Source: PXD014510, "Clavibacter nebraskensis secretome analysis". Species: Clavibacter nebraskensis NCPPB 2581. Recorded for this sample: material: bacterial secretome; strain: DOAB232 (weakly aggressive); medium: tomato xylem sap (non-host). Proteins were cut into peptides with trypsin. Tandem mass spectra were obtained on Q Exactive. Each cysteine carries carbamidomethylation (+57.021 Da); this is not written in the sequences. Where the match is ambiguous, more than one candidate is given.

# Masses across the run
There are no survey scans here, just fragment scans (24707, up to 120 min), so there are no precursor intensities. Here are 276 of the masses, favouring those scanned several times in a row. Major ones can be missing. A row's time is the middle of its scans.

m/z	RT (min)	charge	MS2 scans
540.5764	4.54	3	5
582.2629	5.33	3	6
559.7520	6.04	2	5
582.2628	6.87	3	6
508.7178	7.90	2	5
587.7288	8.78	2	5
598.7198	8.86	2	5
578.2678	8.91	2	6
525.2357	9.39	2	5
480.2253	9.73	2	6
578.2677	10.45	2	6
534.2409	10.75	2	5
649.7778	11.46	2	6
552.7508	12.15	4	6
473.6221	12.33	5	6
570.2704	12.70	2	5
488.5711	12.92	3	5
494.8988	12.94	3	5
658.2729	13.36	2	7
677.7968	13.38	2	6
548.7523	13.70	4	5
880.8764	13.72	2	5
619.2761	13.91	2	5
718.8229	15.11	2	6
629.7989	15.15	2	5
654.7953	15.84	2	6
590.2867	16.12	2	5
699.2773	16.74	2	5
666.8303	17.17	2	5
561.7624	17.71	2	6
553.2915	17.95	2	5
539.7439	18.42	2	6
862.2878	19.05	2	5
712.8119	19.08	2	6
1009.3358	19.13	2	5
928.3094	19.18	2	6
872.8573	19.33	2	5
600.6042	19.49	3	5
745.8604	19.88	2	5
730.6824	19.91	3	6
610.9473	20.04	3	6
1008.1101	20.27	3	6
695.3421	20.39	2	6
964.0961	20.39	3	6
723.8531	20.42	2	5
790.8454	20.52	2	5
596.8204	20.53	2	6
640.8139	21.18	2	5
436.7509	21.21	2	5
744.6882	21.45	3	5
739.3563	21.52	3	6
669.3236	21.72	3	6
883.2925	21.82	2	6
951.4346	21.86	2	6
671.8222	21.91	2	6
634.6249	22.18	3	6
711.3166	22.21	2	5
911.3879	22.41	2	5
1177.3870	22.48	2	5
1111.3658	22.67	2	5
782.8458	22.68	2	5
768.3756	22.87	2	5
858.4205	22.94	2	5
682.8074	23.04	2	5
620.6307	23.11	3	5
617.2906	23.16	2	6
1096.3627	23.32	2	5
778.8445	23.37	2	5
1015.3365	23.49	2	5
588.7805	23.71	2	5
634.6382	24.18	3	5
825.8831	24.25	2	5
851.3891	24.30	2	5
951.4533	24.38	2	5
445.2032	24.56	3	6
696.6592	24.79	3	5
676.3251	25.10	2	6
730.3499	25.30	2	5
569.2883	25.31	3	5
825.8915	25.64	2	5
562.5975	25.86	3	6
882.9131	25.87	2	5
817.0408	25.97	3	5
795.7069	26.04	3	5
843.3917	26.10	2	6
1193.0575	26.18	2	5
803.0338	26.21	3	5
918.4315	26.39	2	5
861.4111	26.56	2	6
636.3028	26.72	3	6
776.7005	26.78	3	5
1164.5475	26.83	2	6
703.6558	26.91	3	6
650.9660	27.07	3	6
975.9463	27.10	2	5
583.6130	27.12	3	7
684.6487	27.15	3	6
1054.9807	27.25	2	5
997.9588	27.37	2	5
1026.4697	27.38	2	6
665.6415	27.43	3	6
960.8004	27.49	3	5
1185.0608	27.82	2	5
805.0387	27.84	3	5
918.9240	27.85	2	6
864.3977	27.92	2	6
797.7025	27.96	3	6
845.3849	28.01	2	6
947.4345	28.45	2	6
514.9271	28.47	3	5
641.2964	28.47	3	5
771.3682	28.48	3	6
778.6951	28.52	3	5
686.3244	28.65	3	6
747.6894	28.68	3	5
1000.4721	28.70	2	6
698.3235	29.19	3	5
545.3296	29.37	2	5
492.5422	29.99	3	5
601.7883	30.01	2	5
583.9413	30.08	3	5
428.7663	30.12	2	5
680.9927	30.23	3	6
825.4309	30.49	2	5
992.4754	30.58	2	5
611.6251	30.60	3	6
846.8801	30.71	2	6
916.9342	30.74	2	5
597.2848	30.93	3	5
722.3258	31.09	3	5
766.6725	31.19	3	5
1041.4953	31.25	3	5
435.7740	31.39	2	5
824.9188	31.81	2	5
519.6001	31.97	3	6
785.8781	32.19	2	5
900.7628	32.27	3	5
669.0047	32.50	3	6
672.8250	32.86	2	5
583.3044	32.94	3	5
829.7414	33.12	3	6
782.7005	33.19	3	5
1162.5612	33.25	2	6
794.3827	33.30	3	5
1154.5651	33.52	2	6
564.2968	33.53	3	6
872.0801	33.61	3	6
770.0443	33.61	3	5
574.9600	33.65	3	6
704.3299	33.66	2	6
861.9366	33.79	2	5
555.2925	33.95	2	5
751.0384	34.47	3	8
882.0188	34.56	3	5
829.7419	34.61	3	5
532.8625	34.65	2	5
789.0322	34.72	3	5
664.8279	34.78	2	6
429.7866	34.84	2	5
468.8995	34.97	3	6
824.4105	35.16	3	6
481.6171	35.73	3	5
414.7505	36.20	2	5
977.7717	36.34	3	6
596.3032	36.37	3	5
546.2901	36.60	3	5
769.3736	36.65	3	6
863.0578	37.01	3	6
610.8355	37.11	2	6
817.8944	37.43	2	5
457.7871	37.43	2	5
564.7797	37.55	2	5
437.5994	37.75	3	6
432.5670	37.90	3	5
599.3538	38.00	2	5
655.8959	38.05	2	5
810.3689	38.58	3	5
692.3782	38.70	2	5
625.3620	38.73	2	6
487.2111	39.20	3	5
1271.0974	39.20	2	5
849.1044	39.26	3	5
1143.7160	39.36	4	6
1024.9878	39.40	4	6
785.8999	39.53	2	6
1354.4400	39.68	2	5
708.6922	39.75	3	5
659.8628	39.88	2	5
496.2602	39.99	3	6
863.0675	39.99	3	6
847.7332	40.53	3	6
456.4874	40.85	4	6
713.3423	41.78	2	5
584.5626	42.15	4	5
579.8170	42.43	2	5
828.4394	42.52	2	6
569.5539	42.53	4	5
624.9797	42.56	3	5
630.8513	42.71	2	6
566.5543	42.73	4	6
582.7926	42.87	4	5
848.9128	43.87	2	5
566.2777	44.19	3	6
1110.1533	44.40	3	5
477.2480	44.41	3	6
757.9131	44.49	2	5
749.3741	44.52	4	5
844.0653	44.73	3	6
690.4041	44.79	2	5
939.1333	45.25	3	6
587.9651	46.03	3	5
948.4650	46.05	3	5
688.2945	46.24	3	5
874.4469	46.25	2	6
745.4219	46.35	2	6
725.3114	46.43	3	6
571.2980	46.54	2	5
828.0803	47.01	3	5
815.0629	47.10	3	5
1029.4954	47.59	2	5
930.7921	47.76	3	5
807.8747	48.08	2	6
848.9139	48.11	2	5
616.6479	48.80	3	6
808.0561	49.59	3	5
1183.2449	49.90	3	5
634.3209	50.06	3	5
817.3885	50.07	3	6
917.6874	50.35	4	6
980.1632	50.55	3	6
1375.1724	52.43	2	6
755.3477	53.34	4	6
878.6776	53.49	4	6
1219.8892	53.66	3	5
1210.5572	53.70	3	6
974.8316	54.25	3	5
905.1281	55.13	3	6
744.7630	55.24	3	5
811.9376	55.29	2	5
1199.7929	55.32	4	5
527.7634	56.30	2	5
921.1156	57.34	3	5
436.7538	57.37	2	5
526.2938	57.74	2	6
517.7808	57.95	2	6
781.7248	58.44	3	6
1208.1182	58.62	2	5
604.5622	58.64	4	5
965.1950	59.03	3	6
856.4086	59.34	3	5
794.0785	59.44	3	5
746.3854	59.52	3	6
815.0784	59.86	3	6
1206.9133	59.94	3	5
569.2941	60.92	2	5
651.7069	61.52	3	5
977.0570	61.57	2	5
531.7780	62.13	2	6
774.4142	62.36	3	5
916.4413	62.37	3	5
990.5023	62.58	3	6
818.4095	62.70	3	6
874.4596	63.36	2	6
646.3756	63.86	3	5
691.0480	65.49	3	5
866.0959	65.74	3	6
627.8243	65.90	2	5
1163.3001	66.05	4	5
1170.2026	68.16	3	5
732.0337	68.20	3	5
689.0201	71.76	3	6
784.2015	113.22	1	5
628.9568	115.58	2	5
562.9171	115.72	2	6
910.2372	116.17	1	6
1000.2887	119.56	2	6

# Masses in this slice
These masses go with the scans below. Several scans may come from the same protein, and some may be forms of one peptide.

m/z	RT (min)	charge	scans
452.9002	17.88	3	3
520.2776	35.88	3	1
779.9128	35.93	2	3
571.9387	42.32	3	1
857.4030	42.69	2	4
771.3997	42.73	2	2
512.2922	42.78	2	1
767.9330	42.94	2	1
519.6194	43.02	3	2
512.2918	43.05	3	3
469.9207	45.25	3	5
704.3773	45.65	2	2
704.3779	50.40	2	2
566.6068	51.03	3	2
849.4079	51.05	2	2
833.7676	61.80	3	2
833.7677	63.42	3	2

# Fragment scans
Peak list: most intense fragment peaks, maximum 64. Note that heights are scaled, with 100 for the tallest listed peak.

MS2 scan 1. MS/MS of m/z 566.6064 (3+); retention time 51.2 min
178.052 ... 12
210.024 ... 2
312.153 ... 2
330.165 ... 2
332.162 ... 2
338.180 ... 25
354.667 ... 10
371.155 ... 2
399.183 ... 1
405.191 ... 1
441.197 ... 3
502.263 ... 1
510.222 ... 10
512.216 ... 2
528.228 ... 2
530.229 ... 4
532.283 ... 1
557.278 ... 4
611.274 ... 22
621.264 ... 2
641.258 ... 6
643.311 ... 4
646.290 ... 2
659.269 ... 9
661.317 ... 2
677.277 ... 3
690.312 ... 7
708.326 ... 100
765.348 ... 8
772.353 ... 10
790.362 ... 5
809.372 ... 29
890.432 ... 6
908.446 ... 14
Call: ESLESMLVTPTGDYR - 99%
Peak labels: y2 = 338.180, y4 = 510.222, y5 = 611.274, y6 = 708.326, y6++ = 354.667, y7 = 809.372, y7++ = 405.191, y8 = 908.446, b3 = 330.165, b6 = 677.277, b7 = 790.362, y6-H2O = 690.312, y8-H2O = 890.432, y9-H2O++ = 502.263, b3-H2O = 312.153, b4-H2O = 441.197, b5-H2O = 528.228, b6-H2O = 659.269, b7-H2O = 772.353, int(SML) = 332.162, int(PTGD) = 371.155

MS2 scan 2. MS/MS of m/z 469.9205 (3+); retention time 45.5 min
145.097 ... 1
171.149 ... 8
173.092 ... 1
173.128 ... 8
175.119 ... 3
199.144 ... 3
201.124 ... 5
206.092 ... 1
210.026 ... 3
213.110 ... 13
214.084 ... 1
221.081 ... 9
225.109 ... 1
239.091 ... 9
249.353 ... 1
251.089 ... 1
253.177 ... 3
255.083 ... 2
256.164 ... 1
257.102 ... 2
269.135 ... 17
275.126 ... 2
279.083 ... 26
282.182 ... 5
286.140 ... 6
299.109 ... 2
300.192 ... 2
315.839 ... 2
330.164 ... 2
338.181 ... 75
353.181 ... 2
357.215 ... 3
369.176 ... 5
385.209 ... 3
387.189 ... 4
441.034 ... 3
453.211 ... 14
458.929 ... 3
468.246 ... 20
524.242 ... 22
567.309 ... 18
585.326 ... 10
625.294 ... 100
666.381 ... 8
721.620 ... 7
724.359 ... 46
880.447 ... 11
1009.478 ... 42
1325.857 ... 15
Call: VVTVEGVVTADYR - 99%
Peak labels: y1 = 175.119, y2 = 338.181, y3 = 453.211, y4 = 524.242, y5 = 625.294, y6 = 724.359, y8 = 880.447, y9 = 1009.478, b2 = 199.144, b3 = 300.192, b6 = 585.326, b3-H2O = 282.182, b6-H2O = 567.309, b7-H2O = 666.381, a2 = 171.149, int(TA-CO) = 145.097, int(TA) = 173.092, int(VT-CO) = 173.128, int(VT) = 201.124, int(GVV) = 256.164, int(VEG) = 286.140, int(TVE) = 330.164, int(GVVT) = 357.215, int(VEGV) = 385.209, int(TVEG) = 387.189

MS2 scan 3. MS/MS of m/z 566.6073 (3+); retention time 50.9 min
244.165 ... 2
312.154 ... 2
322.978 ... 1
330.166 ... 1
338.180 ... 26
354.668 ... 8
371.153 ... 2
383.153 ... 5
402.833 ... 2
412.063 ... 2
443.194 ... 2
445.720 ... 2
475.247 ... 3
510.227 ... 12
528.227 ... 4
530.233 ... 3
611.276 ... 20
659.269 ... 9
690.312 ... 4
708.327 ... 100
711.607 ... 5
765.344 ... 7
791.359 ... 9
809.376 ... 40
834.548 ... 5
The same precursor as scan 1 and at about the same time. The peaks in common include that scan's b3, y2, y4, y5, y6, y6++ and y7.
Call: ESLESMLVTPTGDYR - 90%
Peak labels: y2 = 338.180, y4 = 510.227, y5 = 611.276, y6 = 708.327, y6++ = 354.668, y7 = 809.376, b3 = 330.166, y6-H2O = 690.312, y7-H2O = 791.359, y8-H2O++ = 445.720, b3-H2O = 312.154, b5-H2O = 528.227, b6-H2O = 659.269, int(PTGD) = 371.153

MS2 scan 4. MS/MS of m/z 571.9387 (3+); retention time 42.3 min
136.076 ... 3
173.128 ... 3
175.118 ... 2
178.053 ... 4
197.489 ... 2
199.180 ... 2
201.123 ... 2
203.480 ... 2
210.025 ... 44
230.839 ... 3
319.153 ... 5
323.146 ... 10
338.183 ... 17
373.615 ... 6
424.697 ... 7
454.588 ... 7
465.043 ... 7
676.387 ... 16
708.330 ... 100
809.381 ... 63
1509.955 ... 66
Against scan 3, the neutral mass is about 15.99 Da heavier. Shared peaks include scan 3's y2, y6 and y7.
Call: ESLESM[Oxidation]LVTPTGDYR - 90%
Peak labels: y1 = 175.118, y2 = 338.183, y6 = 708.330, y7 = 809.381, int(SL-CO) = 173.128, int(SL) = 201.123, imm(Y) = 136.076

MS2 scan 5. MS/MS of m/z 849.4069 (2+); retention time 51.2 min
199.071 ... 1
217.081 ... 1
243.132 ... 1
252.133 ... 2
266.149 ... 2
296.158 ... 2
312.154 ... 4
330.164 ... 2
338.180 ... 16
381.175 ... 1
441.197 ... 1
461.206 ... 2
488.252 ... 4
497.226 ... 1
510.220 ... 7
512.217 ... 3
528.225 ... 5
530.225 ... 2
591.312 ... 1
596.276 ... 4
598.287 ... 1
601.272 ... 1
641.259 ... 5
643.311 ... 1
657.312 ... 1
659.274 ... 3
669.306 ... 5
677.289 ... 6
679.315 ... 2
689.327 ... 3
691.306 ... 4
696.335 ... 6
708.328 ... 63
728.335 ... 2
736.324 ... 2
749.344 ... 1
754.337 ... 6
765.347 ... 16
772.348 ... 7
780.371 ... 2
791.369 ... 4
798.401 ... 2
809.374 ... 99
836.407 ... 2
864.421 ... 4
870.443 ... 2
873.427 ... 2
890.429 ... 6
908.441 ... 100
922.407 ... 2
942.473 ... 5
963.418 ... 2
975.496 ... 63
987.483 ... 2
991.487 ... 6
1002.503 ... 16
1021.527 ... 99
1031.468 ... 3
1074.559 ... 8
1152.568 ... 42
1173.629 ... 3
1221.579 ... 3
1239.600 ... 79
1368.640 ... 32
Same neutral mass as scan 3, at another charge and at about the same time. Shared peaks include that scan's b3, y2, y6 and y7.
Call: ESLESMLVTPTGDYR - 99%
Peak labels: y2 = 338.180, y6 = 708.328, y7 = 809.374, y8 = 908.441, y9 = 1021.527, y10 = 1152.568, y11 = 1239.600, y12 = 1368.640, b2 = 217.081, b3 = 330.164, y6-NH3 = 691.306, y7-H2O = 791.369, y8-H2O = 890.429, y11-H2O = 1221.579, b2-H2O = 199.071, b3-H2O = 312.154, b4-H2O = 441.197, b5-H2O = 528.225, b7-H2O = 772.348, int(LE) = 243.132, int(LESM) = 461.206

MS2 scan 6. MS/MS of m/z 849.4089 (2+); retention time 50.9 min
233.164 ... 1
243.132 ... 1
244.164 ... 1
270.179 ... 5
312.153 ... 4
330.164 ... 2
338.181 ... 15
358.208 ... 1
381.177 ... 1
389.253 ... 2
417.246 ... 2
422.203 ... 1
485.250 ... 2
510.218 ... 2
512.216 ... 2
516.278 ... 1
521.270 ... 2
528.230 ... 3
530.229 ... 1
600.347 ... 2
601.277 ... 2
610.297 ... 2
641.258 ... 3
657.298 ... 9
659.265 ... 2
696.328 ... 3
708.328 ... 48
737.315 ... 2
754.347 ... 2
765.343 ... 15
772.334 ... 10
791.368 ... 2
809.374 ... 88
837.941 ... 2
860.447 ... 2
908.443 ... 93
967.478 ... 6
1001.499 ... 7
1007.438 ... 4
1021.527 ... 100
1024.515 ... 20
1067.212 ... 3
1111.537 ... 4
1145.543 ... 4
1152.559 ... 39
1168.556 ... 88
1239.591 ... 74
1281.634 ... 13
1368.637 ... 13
The same neutral mass as scan 3, at another charge and at about the same time. Shared peaks include that scan's b3, y2, y6 and y7.
Call: ESLESMLVTPTGDYR - 99%
Peak labels: y2 = 338.181, y6 = 708.328, y7 = 809.374, y8 = 908.443, y9 = 1021.527, y10 = 1152.559, y11 = 1239.591, y12 = 1368.637, b3 = 330.164, y7-H2O = 791.368, b3-H2O = 312.153, b5-H2O = 528.230, b6-H2O = 659.265, int(LE) = 243.132
Another precursor seems to contribute: GVIFIGSGPYSVYNPK (2+, m/z 849.45): y2 = 244.164, b3 = 270.179, y3 = 358.208, b4 = 417.246, y4 = 521.270, y8 = 967.478, y10 = 1111.537, y11 = 1168.556, y12 = 1281.634

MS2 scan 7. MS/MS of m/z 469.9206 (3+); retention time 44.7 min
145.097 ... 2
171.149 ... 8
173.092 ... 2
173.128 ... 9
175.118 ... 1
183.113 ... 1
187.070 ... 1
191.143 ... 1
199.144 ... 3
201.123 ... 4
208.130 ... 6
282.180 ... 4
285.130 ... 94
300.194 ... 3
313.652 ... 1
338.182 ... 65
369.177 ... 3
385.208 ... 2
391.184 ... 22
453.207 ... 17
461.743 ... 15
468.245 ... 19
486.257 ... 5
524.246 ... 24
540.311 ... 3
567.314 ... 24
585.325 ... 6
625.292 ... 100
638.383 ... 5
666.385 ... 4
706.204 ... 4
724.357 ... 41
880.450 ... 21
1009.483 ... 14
The same precursor as scan 2. Recurring here: that scan's y1, y2, y3, y4, y5, y6, y8 and y9.
Call: VVTVEGVVTADYR - 99%
Peak labels: y1 = 175.118, y2 = 338.182, y3 = 453.207, y4 = 524.246, y5 = 625.292, y6 = 724.357, y8 = 880.450, y9 = 1009.483, b2 = 199.144, b3 = 300.194, b6 = 585.325, b3-H2O = 282.180, b6-H2O = 567.314, b7-H2O = 666.385, a2 = 171.149, int(TA-CO) = 145.097, int(TA) = 173.092, int(VT-CO) = 173.128, int(VT-H2O) = 183.113, int(EG) = 187.070, int(VT) = 201.123, int(VEGV) = 385.208

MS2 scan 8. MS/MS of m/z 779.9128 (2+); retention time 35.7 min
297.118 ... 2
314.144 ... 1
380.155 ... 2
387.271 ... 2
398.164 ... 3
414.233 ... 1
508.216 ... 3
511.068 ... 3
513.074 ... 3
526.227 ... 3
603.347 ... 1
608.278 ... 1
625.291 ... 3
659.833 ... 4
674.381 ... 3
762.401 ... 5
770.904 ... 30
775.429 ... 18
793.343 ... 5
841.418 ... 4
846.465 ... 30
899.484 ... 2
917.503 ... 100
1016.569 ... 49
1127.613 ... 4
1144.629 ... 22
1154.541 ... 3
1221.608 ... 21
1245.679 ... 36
Call: QGQTQVAATATDLVR - 99%
Peak labels: y3 = 387.271, y5 = 603.347, y6 = 674.381, y7 = 775.429, y8 = 846.465, y9 = 917.503, y10 = 1016.569, y11 = 1144.629, y12 = 1245.679, b3 = 314.144, y9-H2O = 899.484, b3-NH3 = 297.118, b4-NH3 = 398.164, b5-NH3 = 526.227, b6-NH3 = 625.291, b12-H2O = 1154.541, precursor-H2O++ = 770.904

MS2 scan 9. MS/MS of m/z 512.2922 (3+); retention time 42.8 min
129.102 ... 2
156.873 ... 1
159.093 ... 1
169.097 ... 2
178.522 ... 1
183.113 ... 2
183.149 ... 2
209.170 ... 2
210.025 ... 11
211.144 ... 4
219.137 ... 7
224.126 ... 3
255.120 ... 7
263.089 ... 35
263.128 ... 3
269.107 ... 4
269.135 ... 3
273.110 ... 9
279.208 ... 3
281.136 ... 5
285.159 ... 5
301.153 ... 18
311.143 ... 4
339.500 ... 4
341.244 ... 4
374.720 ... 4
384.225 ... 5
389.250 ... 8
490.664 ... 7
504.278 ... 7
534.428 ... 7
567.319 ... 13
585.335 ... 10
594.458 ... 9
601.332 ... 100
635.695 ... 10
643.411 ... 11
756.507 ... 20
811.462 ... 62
Call: AGVGVPAATPLPDTLR - 90%
Peak labels: y3 = 389.250, y4 = 504.278, y5 = 601.332, y7 = 811.462, b4 = 285.159, b5 = 384.225, y11-H2O++ = 567.319, int(PA) = 169.097, int(PL-CO) = 183.149, int(PL) = 211.144

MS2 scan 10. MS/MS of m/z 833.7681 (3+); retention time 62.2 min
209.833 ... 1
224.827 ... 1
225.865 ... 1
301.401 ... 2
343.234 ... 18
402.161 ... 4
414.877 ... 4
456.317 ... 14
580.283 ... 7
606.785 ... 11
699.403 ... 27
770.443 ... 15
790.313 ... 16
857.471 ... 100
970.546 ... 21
Call: VGSAHQLDTYGTLWLSAGADLPVK - 90%
Peak labels: y3 = 343.234, y4 = 456.317, y7 = 699.403, y8 = 770.443, y9 = 857.471, y10 = 970.546, b6 = 580.283, b12-H2O++ = 606.785

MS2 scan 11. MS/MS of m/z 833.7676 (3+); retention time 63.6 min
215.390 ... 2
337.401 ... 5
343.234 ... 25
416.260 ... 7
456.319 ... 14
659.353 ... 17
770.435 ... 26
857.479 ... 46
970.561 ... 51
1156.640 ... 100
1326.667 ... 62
The same precursor as scan 10. Shared peaks include scan 10's y3, y4, y8, y9 and y10.
Call: VGSAHQLDTYGTLWLSAGADLPVK - 90%
Peak labels: y3 = 343.234, y4 = 456.319, y8 = 770.435, y9 = 857.479, y10 = 970.561, y11 = 1156.640

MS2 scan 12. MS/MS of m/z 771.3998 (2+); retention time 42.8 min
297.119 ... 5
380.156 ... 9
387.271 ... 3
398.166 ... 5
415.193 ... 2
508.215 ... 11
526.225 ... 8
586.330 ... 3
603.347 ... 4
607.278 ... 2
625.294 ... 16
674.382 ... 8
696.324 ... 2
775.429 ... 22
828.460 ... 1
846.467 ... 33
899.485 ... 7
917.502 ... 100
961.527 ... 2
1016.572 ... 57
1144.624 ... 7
Relative to scan 8, the neutral mass is about 17.03 Da lighter. Recurring here: that scan's y3, y5, y6, y7, y8, y9, y10 and y11. Shifted by that mass: scan 8's b3 to 297.119.
Call: [Gln->pyro-Glu]-QGQTQVAATATDLVR - 99%
Peak labels: y3 = 387.271, y5 = 603.347, y6 = 674.382, y7 = 775.429, y8 = 846.467, y9 = 917.502, y10 = 1016.572, y11 = 1144.624, b3 = 297.119, b4 = 398.166, b5 = 526.225, b6 = 625.294, b7 = 696.324, y8-H2O = 828.460, y9-H2O = 899.485, b4-H2O = 380.156, b5-H2O = 508.215, b6-H2O = 607.278, int(GQTQ) = 415.193

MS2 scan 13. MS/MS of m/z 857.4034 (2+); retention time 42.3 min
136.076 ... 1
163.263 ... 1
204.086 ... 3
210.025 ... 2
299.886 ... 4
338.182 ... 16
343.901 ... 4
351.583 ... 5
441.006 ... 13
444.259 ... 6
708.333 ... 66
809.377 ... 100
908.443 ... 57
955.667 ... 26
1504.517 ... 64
The same neutral mass as scan 4, in a different charge state and at about the same time. Recurring here: that scan's y2, y6 and y7.
Call: ESLESM[Oxidation]LVTPTGDYR - 90%
Peak labels: y2 = 338.182, y6 = 708.333, y7 = 809.377, y8 = 908.443, imm(Y) = 136.076

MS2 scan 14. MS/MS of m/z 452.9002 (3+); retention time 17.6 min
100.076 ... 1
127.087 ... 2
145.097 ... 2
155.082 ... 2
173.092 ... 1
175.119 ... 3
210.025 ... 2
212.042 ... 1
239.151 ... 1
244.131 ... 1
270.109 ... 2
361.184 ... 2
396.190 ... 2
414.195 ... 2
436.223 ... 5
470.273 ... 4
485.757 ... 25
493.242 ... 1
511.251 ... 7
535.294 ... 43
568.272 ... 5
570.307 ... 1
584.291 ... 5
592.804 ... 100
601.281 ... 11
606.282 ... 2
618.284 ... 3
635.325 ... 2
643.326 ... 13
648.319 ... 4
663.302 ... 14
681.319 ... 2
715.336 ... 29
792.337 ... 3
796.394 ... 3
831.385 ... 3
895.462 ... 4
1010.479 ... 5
Call: ATDVVRPGAEADR - 99%
Peak labels: y1 = 175.119, y3 = 361.184, y6 = 618.284, y7 = 715.336, y8++ = 436.223, y9++ = 485.757, y10++ = 535.294, y11++ = 592.804, y12++ = 643.326, b2 = 173.092, y11-NH3++ = 584.291, b2-H2O = 155.082, b3-H2O = 270.109, a2 = 145.097, int(DVVR) = 470.273

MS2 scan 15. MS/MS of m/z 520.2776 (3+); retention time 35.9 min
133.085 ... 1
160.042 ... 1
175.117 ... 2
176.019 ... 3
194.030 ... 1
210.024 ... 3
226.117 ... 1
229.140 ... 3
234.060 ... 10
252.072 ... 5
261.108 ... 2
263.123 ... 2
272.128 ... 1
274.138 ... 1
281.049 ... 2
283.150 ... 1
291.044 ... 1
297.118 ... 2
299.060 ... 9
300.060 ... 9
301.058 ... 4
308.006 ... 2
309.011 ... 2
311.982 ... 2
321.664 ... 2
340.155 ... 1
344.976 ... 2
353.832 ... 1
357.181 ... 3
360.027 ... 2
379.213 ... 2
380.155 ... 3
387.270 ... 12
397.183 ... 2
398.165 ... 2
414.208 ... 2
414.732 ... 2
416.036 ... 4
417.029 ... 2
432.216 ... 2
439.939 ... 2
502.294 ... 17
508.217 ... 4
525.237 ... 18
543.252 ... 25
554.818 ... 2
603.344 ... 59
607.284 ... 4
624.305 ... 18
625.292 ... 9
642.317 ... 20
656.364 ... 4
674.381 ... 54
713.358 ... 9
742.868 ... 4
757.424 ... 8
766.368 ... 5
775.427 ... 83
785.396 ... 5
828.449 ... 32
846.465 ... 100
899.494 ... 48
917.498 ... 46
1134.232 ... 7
Same neutral mass as scan 8, in a different charge state and at about the same time. Shared peaks include scan 8's y3, y5, y6, y7, y8 and y9.
Call: QGQTQVAATATDLVR - 99%
Peak labels: y1 = 175.117, y3 = 387.270, y4 = 502.294, y5 = 603.344, y6 = 674.381, y7 = 775.427, y8 = 846.465, y9 = 917.498, b5 = 543.252, b6 = 642.317, b7 = 713.358, y6-H2O = 656.364, y7-H2O = 757.424, y7-H2O++ = 379.213, y8-H2O = 828.449, y8-H2O++ = 414.732, y9-H2O = 899.494, b3-NH3 = 297.118, b4-H2O = 397.183, b4-NH3 = 398.165, b5-H2O = 525.237, b6-H2O = 624.305, b6-NH3 = 625.292, int(TAT) = 274.138

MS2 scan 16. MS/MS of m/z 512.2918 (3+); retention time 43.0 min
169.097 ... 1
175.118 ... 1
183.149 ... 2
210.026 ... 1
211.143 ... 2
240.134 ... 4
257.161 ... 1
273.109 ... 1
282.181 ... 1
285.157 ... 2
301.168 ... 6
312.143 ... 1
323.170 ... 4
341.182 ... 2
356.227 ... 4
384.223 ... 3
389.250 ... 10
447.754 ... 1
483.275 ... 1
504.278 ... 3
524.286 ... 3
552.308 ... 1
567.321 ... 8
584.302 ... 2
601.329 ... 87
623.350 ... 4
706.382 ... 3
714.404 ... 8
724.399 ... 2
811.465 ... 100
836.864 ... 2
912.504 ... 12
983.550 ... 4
The same precursor as scan 9 and at about the same time. Recurring here: scan 9's b4, b5, y3, y4, y5 and y7.
Call: AGVGVPAATPLPDTLR - 99%
Peak labels: y1 = 175.118, y3 = 389.250, y4 = 504.278, y5 = 601.329, y5++ = 301.168, y7 = 811.465, y8 = 912.504, y9 = 983.550, b4 = 285.157, b5 = 384.223, b7 = 552.308, b8 = 623.350, b9 = 724.399, y5-NH3 = 584.302, y8-H2O++ = 447.754, y9-H2O++ = 483.275, y11-H2O++ = 567.321, b9-H2O = 706.382, a4 = 257.161, a5 = 356.227, int(PA) = 169.097, int(PL-CO) = 183.149, int(PL) = 211.143, int(PAA) = 240.134, int(PAAT) = 341.182

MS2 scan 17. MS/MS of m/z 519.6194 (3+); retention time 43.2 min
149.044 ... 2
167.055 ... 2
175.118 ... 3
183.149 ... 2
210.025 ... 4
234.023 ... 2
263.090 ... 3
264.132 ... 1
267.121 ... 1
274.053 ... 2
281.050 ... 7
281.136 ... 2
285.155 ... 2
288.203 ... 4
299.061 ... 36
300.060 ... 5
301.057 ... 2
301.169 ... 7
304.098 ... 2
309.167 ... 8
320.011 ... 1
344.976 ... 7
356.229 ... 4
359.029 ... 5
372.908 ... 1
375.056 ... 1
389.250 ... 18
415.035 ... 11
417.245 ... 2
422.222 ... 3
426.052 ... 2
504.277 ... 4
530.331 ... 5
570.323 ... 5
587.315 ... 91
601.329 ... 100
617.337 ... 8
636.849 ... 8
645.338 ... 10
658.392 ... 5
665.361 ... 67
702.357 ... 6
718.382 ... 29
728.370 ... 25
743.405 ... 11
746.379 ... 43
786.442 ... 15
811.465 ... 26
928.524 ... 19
Call: unidentified

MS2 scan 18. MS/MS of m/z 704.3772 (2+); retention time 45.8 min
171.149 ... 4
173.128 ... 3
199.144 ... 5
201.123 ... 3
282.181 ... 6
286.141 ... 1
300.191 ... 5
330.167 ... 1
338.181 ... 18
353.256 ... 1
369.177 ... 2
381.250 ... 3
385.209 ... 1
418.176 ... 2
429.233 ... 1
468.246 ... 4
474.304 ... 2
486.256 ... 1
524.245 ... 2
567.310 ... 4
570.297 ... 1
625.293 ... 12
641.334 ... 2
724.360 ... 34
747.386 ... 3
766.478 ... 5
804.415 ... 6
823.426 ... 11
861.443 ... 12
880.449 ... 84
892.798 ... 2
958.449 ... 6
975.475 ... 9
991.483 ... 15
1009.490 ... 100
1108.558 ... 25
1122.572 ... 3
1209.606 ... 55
The same neutral mass as scan 7, in a different charge state. Recurring here: scan 7's b2, b3, y2, y4, y5, y6, y8 and y9.
Call: VVTVEGVVTADYR - 99%
Peak labels: y2 = 338.181, y4 = 524.245, y5 = 625.293, y6 = 724.360, y7 = 823.426, y8 = 880.449, y9 = 1009.490, y10 = 1108.558, y11 = 1209.606, b2 = 199.144, b3 = 300.191, y9-H2O = 991.483, b3-H2O = 282.181, b4-H2O = 381.250, b6-H2O = 567.310, a2 = 171.149, int(VT-CO) = 173.128, int(VT) = 201.123, int(VEG) = 286.141, int(TVE) = 330.167, int(VEGV) = 385.209, int(VTVE) = 429.233

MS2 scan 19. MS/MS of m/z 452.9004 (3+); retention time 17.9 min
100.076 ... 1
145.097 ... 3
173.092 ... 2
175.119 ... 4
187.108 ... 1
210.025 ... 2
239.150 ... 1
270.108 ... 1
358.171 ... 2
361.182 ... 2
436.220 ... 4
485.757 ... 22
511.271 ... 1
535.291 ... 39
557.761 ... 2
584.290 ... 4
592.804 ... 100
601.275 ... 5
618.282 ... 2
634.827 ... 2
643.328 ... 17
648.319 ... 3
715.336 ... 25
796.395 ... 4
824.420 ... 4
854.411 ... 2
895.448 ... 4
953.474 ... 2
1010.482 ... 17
Same precursor as scan 14 and at about the same time. Shared peaks include that scan's y3, y6, y7, y8++, y9++, y10++, y11++ and y12++.
Call: ATDVVRPGAEADR - 99%
Peak labels: y1 = 175.119, y3 = 361.182, y6 = 618.282, y7 = 715.336, y7++ = 358.171, y8++ = 436.220, y9++ = 485.757, y10++ = 535.291, y11++ = 592.804, y12++ = 643.328, b2 = 173.092, y8-NH3 = 854.411, y9-NH3 = 953.474, y11-NH3++ = 584.290, b3-H2O = 270.108, a2 = 145.097

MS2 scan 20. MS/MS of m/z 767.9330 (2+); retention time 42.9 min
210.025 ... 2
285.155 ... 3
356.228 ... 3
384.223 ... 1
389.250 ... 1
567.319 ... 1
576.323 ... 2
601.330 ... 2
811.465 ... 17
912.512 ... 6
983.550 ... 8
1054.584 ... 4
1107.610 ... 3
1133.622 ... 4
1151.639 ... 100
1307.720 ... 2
The same neutral mass as scan 16, in a different charge state and at about the same time. Shared peaks include scan 16's b4, b5, y3, y5, y7, y8 and y9.
Call: AGVGVPAATPLPDTLR - 99%
Peak labels: y3 = 389.250, y5 = 601.330, y7 = 811.465, y8 = 912.512, y9 = 983.550, y10 = 1054.584, y11 = 1151.639, y11++ = 576.323, y13 = 1307.720, b4 = 285.155, b5 = 384.223, y11-H2O = 1133.622, y11-H2O++ = 567.319, a5 = 356.228

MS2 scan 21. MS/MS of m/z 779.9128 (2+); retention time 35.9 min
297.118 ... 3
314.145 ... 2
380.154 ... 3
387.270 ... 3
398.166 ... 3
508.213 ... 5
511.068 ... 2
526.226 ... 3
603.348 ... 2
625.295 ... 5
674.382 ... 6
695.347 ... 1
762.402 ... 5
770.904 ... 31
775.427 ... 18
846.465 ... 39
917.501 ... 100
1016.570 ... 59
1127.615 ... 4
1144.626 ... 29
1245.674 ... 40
The same precursor as scan 8 and at about the same time. Shared peaks include that scan's y5, y6, y7, y8, y9, y10, y11 and y12.
Call: QGQTQVAATATDLVR - 99%
Peak labels: y3 = 387.270, y5 = 603.348, y6 = 674.382, y7 = 775.427, y8 = 846.465, y9 = 917.501, y10 = 1016.570, y11 = 1144.626, y12 = 1245.674, b3 = 314.145, b3-NH3 = 297.118, b4-NH3 = 398.166, b5-NH3 = 526.226, b6-NH3 = 625.295, b7-H2O = 695.347, precursor-H2O++ = 770.904

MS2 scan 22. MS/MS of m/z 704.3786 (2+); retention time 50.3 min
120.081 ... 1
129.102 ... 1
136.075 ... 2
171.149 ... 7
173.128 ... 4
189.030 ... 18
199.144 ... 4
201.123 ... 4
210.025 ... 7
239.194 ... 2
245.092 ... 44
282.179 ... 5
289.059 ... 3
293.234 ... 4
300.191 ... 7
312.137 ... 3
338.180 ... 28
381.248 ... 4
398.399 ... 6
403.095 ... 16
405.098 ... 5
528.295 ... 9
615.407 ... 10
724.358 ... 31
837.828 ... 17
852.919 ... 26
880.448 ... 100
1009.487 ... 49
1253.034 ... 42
Same neutral mass as scan 7, in a different charge state, but 6 min later. Recurring here: scan 7's b2, b3, y2, y6, y8 and y9.
Call: VVTVEGVVTADYR - 99%
Peak labels: y2 = 338.180, y6 = 724.358, y8 = 880.448, y9 = 1009.487, b2 = 199.144, b3 = 300.191, b5 = 528.295, b3-H2O = 282.179, b4-H2O = 381.248, a2 = 171.149, int(VT-CO) = 173.128, int(VT) = 201.123, imm(Y) = 136.075

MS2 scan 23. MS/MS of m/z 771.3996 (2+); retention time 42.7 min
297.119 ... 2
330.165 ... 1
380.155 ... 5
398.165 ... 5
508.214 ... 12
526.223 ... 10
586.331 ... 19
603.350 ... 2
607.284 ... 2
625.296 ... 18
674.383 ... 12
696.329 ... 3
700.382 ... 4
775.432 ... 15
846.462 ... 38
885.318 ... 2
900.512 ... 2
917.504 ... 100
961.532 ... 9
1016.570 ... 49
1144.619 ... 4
The same precursor as scan 12 and at about the same time. Recurring here: that scan's b7, y5, y6, y7, y8, y9, y10 and y11.
Call: [Gln->pyro-Glu]-QGQTQVAATATDLVR - 99%
Peak labels: y5 = 603.350, y6 = 674.383, y7 = 775.432, y8 = 846.462, y9 = 917.504, y10 = 1016.570, y11 = 1144.619, b3 = 297.119, b4 = 398.165, b5 = 526.223, b6 = 625.296, b7 = 696.329, b4-H2O = 380.155, b5-H2O = 508.214, b6-H2O = 607.284, int(TDL) = 330.165

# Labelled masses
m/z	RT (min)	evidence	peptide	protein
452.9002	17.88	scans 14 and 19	ATDVVRPGAEADR	Extracellular nuclease (A0AAI9EJP9)
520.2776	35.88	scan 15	QGQTQVAATATDLVR	Extracellular nuclease (A0AAI9EJP9)
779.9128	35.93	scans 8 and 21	QGQTQVAATATDLVR	Extracellular nuclease (A0AAI9EJP9)
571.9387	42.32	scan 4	ESLESM[Oxidation]LVTPTGDYR	Extracellular nuclease (A0AAI9EJP9)
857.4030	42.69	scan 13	ESLESM[Oxidation]LVTPTGDYR	Extracellular nuclease (A0AAI9EJP9)
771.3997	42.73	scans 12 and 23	[Gln->pyro-Glu]-QGQTQVAATATDLVR	Extracellular nuclease (A0AAI9EJP9)
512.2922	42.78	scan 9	AGVGVPAATPLPDTLR	Extracellular nuclease (A0AAI9EJP9)
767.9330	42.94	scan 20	AGVGVPAATPLPDTLR	Extracellular nuclease (A0AAI9EJP9)
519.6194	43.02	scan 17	no label	-
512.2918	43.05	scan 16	AGVGVPAATPLPDTLR	Extracellular nuclease (A0AAI9EJP9)
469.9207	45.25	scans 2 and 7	VVTVEGVVTADYR	Extracellular nuclease (A0AAI9EJP9)
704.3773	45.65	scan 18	VVTVEGVVTADYR	Extracellular nuclease (A0AAI9EJP9)
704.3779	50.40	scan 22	VVTVEGVVTADYR	Extracellular nuclease (A0AAI9EJP9)
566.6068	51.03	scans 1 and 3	ESLESMLVTPTGDYR	Extracellular nuclease (A0AAI9EJP9)
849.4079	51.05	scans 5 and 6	ESLESMLVTPTGDYR	Extracellular nuclease (A0AAI9EJP9)
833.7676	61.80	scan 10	VGSAHQLDTYGTLWLSAGADLPVK	Extracellular nuclease (A0AAI9EJP9)
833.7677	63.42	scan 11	VGSAHQLDTYGTLWLSAGADLPVK	Extracellular nuclease (A0AAI9EJP9)

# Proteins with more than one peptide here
- Scans 1, 2, 3, 4, 5, 6, 7, 8, 9, 10, 11, 12, 13, 14, 15, 16, 18, 19, 20, 21, 22 and 23: 6 peptides of Extracellular nuclease (CMN_00751, A0AAI9EJP9). These scans cover residues 70-82, 138-168 and 173-224 of its 715 residues.